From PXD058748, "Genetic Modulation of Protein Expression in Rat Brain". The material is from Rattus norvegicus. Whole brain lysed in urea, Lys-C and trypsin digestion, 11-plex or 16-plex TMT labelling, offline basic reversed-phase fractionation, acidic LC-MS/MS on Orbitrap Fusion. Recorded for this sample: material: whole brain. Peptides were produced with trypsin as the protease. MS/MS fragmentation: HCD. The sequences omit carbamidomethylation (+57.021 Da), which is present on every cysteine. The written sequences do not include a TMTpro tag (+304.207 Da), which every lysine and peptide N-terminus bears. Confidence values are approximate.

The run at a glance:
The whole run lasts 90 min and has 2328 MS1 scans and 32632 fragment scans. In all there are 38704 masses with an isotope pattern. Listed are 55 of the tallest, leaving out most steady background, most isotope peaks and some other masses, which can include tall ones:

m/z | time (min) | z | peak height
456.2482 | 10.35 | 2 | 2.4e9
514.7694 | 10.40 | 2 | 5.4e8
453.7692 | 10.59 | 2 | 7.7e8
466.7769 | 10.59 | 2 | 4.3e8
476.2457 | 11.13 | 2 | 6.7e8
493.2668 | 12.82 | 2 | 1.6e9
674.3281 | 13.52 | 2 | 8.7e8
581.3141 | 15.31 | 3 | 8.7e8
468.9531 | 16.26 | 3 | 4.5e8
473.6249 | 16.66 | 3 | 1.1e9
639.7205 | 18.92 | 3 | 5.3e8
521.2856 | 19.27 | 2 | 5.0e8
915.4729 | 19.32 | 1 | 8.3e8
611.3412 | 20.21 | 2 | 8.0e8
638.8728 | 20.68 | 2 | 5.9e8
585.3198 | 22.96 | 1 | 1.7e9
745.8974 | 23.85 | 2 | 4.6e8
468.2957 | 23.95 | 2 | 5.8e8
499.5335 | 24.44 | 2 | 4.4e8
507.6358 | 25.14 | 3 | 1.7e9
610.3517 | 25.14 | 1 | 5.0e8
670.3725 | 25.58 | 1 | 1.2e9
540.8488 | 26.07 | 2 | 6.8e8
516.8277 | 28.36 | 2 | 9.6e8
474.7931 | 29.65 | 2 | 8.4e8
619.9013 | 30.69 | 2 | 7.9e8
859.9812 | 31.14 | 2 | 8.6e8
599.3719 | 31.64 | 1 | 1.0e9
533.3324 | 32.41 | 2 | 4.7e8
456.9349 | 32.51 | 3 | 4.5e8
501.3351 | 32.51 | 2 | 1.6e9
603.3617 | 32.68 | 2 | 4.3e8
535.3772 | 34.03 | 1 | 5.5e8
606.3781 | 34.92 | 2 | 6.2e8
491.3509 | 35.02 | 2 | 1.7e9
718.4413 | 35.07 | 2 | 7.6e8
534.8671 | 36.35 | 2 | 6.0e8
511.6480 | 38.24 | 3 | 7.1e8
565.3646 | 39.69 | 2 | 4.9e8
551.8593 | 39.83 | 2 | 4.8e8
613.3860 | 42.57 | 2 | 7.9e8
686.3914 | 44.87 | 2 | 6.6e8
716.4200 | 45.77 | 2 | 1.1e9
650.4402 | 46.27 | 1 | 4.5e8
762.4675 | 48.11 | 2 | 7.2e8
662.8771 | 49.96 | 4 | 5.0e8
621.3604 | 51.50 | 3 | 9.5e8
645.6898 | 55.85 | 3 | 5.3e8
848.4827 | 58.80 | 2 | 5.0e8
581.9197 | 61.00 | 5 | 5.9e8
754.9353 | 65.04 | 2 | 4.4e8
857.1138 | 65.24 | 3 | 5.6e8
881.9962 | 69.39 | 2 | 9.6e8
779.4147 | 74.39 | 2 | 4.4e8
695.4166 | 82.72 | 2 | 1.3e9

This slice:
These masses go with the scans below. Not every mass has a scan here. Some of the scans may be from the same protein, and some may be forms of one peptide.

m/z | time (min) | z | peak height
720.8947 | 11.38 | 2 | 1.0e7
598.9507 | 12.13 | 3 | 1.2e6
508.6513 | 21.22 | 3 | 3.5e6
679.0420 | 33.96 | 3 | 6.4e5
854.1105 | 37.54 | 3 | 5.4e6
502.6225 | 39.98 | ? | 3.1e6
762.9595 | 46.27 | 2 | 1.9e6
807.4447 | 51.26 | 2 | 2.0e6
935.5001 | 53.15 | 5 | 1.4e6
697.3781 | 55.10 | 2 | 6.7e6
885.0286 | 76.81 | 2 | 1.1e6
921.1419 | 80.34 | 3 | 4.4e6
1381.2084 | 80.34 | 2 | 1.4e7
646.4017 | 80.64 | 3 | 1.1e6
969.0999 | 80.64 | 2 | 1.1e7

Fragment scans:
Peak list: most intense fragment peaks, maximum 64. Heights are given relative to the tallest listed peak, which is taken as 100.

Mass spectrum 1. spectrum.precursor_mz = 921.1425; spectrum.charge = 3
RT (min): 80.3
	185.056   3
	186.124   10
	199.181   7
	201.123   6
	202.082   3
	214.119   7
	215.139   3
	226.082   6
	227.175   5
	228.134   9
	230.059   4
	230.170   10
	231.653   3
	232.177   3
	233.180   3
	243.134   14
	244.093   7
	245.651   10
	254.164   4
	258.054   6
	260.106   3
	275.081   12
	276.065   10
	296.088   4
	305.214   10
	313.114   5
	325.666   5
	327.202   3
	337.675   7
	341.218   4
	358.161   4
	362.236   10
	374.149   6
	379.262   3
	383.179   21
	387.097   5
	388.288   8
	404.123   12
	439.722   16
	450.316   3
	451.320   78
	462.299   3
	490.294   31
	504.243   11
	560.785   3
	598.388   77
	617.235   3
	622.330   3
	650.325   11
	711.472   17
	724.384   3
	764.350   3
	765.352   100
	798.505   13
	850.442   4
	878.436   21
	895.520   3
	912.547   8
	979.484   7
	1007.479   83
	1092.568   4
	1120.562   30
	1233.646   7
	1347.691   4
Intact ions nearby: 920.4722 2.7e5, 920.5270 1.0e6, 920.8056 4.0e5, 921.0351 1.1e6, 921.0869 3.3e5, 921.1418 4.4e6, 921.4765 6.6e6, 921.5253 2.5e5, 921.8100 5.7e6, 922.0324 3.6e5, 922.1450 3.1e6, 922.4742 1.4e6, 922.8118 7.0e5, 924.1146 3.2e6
Ion assignments: 451.320: y1 +K, 598.388: y2 +F, 711.472: y3 +L, 798.505: y4 +S, 912.547: y5 +N, 362.236: b1 +G, 490.294: b2 +Q, 650.325: b3 +C, 765.352: b4 +D, 878.436: b5 +L, 1007.479: b6 +E, 1120.562: b7 +L, 1233.646: b8 +I, 1347.691: b9 +N, 895.520: y5-17, 462.299: a2, 622.330: a3, 850.442: a5, 979.484: a6, 1092.568: a7, 186.124: int(NV-28), 199.181: int(LI-28), 201.123: int(SL), 202.082: int(NS), 214.119: int(NV), 215.139: int(LE-28), 226.082: int(NE-18), 227.175: int(LI), 228.134: int(IN), 243.134: int(LE), 244.093: int(NE), 260.106: int(VC), 275.081: int(CN), 276.065: int(CD), 327.202: int(INV), 341.218: int(LIN), 358.161: int(DLE), 374.149: int(NVC), 404.123: int(QCD), 305.214: cleaved tag
Ranking:
  GQCDLELINVCNENSLFK | 0.99
From: Clathrin heavy chain 1 (Cltc, P11442)

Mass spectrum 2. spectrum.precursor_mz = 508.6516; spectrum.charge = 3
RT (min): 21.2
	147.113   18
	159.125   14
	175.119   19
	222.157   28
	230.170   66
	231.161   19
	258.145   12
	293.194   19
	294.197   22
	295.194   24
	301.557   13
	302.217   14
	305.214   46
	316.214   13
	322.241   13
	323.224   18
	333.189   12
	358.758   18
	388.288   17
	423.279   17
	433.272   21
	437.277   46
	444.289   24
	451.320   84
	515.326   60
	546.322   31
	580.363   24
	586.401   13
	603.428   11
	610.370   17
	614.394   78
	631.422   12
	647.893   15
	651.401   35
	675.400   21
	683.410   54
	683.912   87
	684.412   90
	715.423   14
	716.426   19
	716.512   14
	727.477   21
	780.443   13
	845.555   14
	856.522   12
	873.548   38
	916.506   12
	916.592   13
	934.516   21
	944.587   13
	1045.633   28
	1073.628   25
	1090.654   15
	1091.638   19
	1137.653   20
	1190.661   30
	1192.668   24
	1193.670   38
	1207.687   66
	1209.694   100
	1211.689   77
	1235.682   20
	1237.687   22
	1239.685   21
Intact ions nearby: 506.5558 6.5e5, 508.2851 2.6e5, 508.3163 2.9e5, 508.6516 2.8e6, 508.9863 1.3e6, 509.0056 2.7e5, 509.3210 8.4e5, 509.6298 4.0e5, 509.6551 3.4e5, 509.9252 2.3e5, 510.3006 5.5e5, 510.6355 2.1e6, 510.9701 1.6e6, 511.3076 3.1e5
Ion assignments: 451.320: y1 +K, 580.363: y2 +E, 651.401: y3 +A, 780.443: y4 +E, 231.161: b1^2 +R, 631.422: b3 +AV, 316.214: b3^2, 873.548: b5 +IE, 437.277: b5^2, 944.587: b6 +A, 1073.628: b7 +E, 515.326: b2-17, 614.394: b3-17, 727.477: b4-17, 856.522: b5-17, 603.428: a3, 845.555: a5, 916.592: a6, 1045.633: a7, 305.214: cleaved tag
Ranking:
  RAVIEAEK | 0.99
From: Erlin-1 (Erlin1, B1WBY7)

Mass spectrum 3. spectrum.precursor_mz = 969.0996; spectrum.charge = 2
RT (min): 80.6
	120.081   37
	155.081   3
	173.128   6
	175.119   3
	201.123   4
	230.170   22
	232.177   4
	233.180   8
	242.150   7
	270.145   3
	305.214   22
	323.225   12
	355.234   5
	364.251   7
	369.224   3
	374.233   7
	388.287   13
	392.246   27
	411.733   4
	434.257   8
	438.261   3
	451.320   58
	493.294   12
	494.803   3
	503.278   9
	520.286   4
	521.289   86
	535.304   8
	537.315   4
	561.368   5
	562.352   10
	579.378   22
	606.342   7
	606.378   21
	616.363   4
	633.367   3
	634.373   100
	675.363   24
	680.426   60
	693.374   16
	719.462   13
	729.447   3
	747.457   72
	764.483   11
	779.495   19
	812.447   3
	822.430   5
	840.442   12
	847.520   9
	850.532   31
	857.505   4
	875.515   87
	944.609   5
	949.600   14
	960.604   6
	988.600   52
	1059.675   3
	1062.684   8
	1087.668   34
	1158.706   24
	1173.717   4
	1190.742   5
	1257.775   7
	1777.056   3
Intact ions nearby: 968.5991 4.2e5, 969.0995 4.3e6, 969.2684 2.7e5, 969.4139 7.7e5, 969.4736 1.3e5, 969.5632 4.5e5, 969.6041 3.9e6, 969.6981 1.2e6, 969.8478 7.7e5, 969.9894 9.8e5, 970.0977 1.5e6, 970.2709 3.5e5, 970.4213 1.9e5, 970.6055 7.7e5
Ion assignments: 451.320: y1 +K, 579.378: y2 +Q, 680.426: y3 +T, 779.495: y4 +V, 850.532: y5 +A, 949.600: y6 +V, 1062.684: y7 +L, 1190.742: y8 +Q, 392.246: b1 +S, 521.289: b2 +E, 634.373: b3 +L, 747.457: b4 +I, 875.515: b5 +Q, 988.600: b6 +L, 1087.668: b7 +V, 1158.706: b8 +A, 1257.775: b9 +V, 561.368: y2-18, 562.352: y2-17, 1173.717: y8-17, 503.278: b2-18, 616.363: b3-18, 729.447: b4-18, 857.505: b5-18, 364.251: a1, 493.294: a2, 606.378: a3, 719.462: a4, 847.520: a5, 960.604: a6, 1059.675: a7, 173.128: int(VT-28), 201.123: int(VT), 242.150: int(IQ), 355.234: int(LIQ), 305.214: cleaved tag
Ranking:
  SELIQLVAVTQK | 0.99
From: Exocyst complex component 7 (Exoc7, O54922)

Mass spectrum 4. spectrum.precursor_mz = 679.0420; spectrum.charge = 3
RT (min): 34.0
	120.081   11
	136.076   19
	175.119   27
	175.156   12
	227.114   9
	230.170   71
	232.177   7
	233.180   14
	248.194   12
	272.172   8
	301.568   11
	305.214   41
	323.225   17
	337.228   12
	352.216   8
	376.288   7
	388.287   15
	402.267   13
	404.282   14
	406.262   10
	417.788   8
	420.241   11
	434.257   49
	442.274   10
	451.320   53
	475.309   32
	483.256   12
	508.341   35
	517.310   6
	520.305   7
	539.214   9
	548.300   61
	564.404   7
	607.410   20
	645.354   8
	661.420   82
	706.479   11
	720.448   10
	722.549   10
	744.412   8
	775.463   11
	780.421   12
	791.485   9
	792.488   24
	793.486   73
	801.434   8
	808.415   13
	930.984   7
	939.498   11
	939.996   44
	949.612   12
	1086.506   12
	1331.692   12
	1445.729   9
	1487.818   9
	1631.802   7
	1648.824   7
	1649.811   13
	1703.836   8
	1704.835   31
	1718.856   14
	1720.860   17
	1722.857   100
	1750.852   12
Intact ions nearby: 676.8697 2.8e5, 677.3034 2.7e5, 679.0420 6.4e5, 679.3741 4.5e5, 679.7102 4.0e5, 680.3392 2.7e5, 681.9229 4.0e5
Ion assignments: 451.320: y1 +K, 508.341: y2 +G, 607.410: y3 +V, 706.479: y4 +V, 949.612: y6 +SR, 475.309: y6^2, 1487.818: y10, 744.412: y10^2, 801.434: y11^2 +N, 434.257: b1 +E, 548.300: b2 +N, 645.354: b3 +P, 808.415: b4 +Y, 1086.506: b6 +YD, 406.262: a1, 520.305: a2, 780.421: a4, 442.274: int(SRVV), 539.214: int(PYYD), 136.076: imm Y, 305.214: cleaved tag
Ranking:
  ENPYYDSRVVGK | 0.99
From: Clathrin heavy chain 1 (Cltc, P11442)

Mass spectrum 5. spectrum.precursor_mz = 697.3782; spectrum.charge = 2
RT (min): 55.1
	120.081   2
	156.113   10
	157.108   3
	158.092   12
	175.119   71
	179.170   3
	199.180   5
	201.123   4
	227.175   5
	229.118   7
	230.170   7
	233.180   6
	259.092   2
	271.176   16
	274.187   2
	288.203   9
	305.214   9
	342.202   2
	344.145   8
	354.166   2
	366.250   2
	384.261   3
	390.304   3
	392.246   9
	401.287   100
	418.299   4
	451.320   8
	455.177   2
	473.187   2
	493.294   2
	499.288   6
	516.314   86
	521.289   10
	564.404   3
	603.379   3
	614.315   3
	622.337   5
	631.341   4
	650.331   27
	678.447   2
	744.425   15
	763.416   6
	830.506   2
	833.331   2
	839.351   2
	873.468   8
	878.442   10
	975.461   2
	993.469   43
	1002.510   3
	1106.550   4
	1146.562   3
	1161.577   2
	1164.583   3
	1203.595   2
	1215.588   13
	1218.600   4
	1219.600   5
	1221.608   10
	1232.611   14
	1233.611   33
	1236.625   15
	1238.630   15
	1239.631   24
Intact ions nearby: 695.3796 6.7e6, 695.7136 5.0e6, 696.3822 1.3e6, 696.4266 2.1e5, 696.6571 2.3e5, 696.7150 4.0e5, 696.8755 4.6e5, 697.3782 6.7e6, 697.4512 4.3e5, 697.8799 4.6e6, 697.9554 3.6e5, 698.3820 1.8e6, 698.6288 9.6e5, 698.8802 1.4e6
Ion assignments: 175.119: y1 +R, 288.203: y2 +I, 401.287: y3 +I, 516.314: y4 +D, 631.341: y5 +D, 744.425: y6 +L, 650.331: b3 +TED, 763.416: b4 +L, 878.442: b5 +D, 993.469: b6 +D, 1106.550: b7 +I, 157.108: y1-18, 158.092: y1-17, 271.176: y2-17, 384.261: y3-17, 499.288: y4-17, 614.315: y5-17, 975.461: b6-18, 622.337: a3, 199.180: int(II-28), 201.123: int(DL-28), 227.175: int(II), 229.118: int(DL), 342.202: int(DII), 344.145: int(DLD), 473.187: int(EDLD), 305.214: cleaved tag
Ranking:
  TEDLDDIIR | 0.85
  TDELDDIIR | 0.15
From: Sciellin (Scel, A0A8I6AX24)

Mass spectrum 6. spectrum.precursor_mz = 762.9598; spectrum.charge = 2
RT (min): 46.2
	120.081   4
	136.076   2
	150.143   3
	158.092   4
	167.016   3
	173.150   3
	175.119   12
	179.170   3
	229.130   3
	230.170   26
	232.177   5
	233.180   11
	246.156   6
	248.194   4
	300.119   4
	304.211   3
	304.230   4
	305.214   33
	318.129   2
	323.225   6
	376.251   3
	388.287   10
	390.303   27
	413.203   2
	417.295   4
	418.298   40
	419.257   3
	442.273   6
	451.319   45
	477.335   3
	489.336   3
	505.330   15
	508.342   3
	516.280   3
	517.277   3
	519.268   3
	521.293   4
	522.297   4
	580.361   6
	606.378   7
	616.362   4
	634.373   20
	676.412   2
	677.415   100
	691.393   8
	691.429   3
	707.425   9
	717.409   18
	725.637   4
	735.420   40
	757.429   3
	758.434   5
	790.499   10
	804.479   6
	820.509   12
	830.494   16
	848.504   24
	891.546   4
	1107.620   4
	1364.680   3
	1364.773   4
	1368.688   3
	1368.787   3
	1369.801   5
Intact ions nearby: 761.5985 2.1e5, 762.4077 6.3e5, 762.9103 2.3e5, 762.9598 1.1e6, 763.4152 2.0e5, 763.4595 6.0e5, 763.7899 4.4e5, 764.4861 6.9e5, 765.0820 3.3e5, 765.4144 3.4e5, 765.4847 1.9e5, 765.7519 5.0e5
Ion assignments: 451.319: y1 +K, 580.361: y2 +E, 677.415: y3 +P, 790.499: y4 +L, 891.546: y5 +T, 1107.620: y7 +SE, 418.298: b1 +L, 505.330: b2 +S, 634.373: b3 +E, 735.420: b4 +T, 848.504: b5 +L, 616.362: b3-18, 717.409: b4-18, 830.494: b5-18, 390.303: a1, 477.335: a2, 606.378: a3, 707.425: a4, 820.509: a5, 300.119: int(SET-18), 318.129: int(SET), 305.214: cleaved tag
Ranking:
  LSETLPEK | 0.99
From: 5-phosphohydroxy-L-lysine phospho-lyase (Phykpl, A0A8J8XD81)

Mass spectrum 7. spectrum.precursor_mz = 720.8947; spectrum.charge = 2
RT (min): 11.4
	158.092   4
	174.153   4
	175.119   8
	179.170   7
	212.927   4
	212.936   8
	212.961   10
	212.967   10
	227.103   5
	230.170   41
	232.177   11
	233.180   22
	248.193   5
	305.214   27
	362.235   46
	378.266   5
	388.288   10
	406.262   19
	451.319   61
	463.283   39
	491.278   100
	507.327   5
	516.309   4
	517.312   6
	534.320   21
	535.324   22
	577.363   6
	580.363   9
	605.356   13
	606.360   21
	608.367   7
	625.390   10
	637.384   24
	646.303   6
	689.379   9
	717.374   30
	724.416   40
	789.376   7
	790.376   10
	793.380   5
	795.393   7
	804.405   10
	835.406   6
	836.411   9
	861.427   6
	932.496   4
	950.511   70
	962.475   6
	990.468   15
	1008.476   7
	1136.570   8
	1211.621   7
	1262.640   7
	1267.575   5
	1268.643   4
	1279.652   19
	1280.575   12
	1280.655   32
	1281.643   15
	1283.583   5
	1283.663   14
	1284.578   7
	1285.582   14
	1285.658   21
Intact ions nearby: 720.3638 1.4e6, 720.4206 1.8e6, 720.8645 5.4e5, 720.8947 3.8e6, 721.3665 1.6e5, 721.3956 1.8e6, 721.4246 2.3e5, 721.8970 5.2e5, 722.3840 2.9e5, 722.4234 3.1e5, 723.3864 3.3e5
Ion assignments: 451.319: y1 +K, 580.363: y2 +E, 637.384: y3 +G, 724.416: y4 +S, 950.511: y6 +PE, 362.235: b1 +G, 491.278: b2 +E, 717.374: b4 +PE, 804.405: b5 +S, 861.427: b6 +G, 990.468: b7 +E, 932.496: y6-18, 463.283: a2, 689.379: a4, 962.475: a7, 227.103: int(EP), 305.214: cleaved tag
Ranking:
  GEPESGEK | 0.99
From: Heterochromatin protein 1-binding protein 3 (Hp1bp3, Q6P747)

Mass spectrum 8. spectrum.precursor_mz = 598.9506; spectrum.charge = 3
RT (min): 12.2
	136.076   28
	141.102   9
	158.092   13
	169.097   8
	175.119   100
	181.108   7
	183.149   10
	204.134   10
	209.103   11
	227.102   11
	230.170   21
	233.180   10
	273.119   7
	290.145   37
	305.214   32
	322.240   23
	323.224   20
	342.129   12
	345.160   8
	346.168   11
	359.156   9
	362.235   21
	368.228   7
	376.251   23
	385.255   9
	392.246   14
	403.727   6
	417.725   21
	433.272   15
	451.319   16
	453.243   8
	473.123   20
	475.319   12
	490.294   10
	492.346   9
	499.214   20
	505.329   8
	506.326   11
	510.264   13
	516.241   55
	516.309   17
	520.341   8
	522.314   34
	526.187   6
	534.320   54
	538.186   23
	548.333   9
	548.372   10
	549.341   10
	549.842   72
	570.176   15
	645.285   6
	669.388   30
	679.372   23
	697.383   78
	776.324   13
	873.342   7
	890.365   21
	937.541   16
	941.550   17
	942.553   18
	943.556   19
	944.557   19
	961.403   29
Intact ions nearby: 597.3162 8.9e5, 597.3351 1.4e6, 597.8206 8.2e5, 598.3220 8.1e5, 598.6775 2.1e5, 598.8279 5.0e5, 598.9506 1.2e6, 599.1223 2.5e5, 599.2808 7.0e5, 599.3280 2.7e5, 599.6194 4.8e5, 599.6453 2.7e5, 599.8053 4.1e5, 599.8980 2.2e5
Ion assignments: 175.119: y1 +R, 290.145: y2 +D, 516.241: y4 +PE, 645.285: y5 +E, 776.324: y6 +M, 890.365: y7 +N, 961.403: y8 +A, 376.251: b1 +A, 433.272: b2 +G, 534.320: b3 +T, 697.383: b4 +Y, 417.725: b5^2 +H, 453.243: b6^2 +A, 510.264: b7^2 +N, 158.092: y1-17, 273.119: y2-17, 499.214: y4-17, 873.342: y7-17, 516.309: b3-18, 679.372: b4-18, 506.326: a3, 669.388: a4, 181.108: int(HA-28), 209.103: int(HA), 227.102: int(EP), 342.129: int(PED), 136.076: imm Y, 305.214: cleaved tag
Ranking:
  AGTYHANMEPEDR | 0.99
From: ATP-dependent DNA helicase Q1 (Recql, Q6AYJ1)

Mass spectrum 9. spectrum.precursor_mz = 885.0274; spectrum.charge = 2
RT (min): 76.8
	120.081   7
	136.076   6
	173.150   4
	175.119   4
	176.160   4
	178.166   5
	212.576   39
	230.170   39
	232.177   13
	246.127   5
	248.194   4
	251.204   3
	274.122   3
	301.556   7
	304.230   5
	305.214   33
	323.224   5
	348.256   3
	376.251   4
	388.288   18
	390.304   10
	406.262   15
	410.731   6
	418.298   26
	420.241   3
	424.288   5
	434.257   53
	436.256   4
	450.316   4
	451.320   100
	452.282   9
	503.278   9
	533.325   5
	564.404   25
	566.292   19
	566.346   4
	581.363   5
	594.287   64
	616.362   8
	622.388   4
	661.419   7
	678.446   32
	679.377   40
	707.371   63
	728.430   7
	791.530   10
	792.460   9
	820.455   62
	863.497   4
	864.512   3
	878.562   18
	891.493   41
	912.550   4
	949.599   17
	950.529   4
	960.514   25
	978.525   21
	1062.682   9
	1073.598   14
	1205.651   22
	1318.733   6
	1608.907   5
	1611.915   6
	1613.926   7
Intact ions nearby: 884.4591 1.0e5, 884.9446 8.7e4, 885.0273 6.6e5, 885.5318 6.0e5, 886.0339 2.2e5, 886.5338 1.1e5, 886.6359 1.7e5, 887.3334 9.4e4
Ion assignments: 451.320: y1 +K, 564.404: y2 +I, 678.446: y3 +N, 791.530: y4 +L, 878.562: y5 +S, 949.599: y6 +A, 1062.682: y7 +L, 434.257: b1 +E, 594.287: b2 +C, 707.371: b3 +I, 820.455: b4 +L, 891.493: b5 +A, 978.525: b6 +S, 1205.651: b8 +LN, 1318.733: b9 +I, 661.419: y3-17, 960.514: b6-18, 1073.598: b7-18, 406.262: a1, 566.292: a2, 679.377: a3, 792.460: a4, 863.497: a5, 950.529: a6, 246.127: int(CI-28), 274.122: int(CI), 305.214: cleaved tag
Ranking:
  ECILASLNIK | 0.99
From: Calcium-activated potassium channel subunit alpha-1 (Kcnma1, F1LNC7)

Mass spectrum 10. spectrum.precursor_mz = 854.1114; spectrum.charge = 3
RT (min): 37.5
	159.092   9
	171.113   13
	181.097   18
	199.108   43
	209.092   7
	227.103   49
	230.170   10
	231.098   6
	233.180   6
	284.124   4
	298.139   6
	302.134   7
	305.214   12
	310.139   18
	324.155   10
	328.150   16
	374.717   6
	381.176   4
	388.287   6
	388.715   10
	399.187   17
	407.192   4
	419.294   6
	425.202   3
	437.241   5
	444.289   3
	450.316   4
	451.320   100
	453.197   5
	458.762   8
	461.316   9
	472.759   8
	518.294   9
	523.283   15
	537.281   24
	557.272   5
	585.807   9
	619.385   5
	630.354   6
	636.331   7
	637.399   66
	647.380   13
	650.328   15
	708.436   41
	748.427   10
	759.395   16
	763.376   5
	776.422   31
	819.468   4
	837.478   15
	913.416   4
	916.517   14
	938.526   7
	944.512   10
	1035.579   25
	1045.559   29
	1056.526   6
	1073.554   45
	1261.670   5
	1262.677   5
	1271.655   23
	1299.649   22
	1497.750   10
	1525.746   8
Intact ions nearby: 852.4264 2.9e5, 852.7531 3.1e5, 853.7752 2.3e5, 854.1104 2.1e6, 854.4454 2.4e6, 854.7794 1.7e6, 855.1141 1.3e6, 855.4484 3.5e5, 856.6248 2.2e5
Ion assignments: 451.320: y1 +K, 637.399: y2 +W, 708.436: y3 +A, 837.478: y4 +E, 938.526: y5 +T, 1035.579: y6 +P, 518.294: y6^2, 1261.670: y8 +PE, 461.316: b1 +R, 647.380: b3 +GE, 776.422: b4 +E, 388.715: b4^2, 437.241: b5^2 +P, 944.512: b6 +A, 472.759: b6^2, 1073.554: b7 +E, 537.281: b7^2, 585.807: b8^2 +P, 1299.649: b9 +E, 650.328: b9^2, 1525.746: b11 +PE, 763.376: b11^2, 819.468: y4-18, 630.354: b3-17, 759.395: b4-17, 1056.526: b7-17, 619.385: a3, 748.427: a4, 916.517: a6, 1045.559: a7, 1271.655: a9, 1497.750: a11, 171.113: int(PT-28), 181.097: int(PT-18), 199.108: int(PT), 209.092: int(EP-18), 227.103: int(EP), 231.098: int(TE), 284.124: int(TEA-18), 298.139: int(EPA), 302.134: int(TEA), 310.139: int(EPT-18), 324.155: int(PEP), 328.150: int(EPT), 399.187: int(PTEA), 425.202: int(PEPT), 453.197: int(EPEP), 159.092: imm W, 305.214: cleaved tag, 1262.677: y8 iso1
Ranking:
  RGEEPAEPEPEPTEAWK | 0.99
From: Protein 4.1 (Epb41, A6ISR5)

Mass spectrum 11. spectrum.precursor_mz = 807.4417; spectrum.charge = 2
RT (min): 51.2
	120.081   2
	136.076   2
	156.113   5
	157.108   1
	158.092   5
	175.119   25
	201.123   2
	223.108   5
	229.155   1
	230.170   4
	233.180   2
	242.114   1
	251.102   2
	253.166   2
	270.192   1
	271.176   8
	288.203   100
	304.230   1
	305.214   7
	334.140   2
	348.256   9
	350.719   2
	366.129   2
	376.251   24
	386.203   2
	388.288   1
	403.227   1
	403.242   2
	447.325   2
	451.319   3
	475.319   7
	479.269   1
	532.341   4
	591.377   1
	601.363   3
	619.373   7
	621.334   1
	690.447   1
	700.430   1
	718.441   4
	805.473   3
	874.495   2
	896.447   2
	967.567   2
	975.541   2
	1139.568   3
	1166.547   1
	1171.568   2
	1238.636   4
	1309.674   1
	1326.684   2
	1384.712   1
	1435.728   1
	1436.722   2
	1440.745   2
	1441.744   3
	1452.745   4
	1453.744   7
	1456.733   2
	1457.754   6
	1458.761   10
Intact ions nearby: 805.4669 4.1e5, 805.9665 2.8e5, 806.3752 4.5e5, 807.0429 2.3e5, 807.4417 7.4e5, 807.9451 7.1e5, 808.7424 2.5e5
Ion assignments: 175.119: y1 +R, 288.203: y2 +I, 403.227: y3 +D, 621.334: y5 +AF, 896.447: y8 +SST, 1139.568: y11 +GSV, 1238.636: y12 +V, 376.251: b1 +A, 475.319: b2 +V, 532.341: b3 +G, 619.373: b4 +S, 718.441: b5 +V, 805.473: b6 +S, 1326.684: b11, 157.108: y1-18, 158.092: y1-17, 270.192: y2-18, 271.176: y2-17, 386.203: y3-17, 601.363: b4-18, 700.430: b5-18, 874.495: b7-18, 975.541: b8-18, 348.256: a1, 447.325: a2, 591.377: a4, 690.447: a5, 334.140: int(AFD), 120.081: imm F, 305.214: cleaved tag
Ranking:
  AVGSVSSTAFDIR | 0.99
From: Clustered mitochondria protein homolog (Cluh, A0A0U1RRV5)

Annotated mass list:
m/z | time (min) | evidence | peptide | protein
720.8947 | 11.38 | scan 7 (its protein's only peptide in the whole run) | GEPESGEK | Hp1bp3 (rests on one peptide)
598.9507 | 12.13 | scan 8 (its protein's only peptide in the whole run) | AGTYHANMEPEDR | Recql (rests on one peptide)
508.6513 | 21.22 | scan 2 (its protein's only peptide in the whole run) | RAVIEAEK | Erlin1 (rests on one peptide)
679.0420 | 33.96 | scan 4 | ENPYYDSRVVGK | Cltc
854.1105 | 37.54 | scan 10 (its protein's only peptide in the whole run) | RGEEPAEPEPEPTEAWK | Epb41 (rests on one peptide)
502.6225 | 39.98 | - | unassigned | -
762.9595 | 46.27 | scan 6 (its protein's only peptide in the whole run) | LSETLPEK | Phykpl (rests on one peptide)
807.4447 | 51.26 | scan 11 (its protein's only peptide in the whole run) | AVGSVSSTAFDIR | Cluh (rests on one peptide)
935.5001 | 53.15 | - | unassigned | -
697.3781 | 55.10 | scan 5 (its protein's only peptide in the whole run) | TEDLDDIIR | Scel (rests on one peptide)
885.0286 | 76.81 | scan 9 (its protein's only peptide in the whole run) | ECILASLNIK | Kcnma1 (rests on one peptide)
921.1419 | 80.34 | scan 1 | GQCDLELINVCNENSLFK | Cltc
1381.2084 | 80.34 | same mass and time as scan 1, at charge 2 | GQCDLELINVCNENSLFK | Cltc
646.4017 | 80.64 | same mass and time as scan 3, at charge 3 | SELIQLVAVTQK | Exoc7
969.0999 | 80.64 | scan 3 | SELIQLVAVTQK | Exoc7

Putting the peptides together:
- Scans 1 and 4: 2 peptides of Clathrin heavy chain 1 (Cltc, P11442). These scans cover residues 896-907 and 924-941 of its 1675 residues.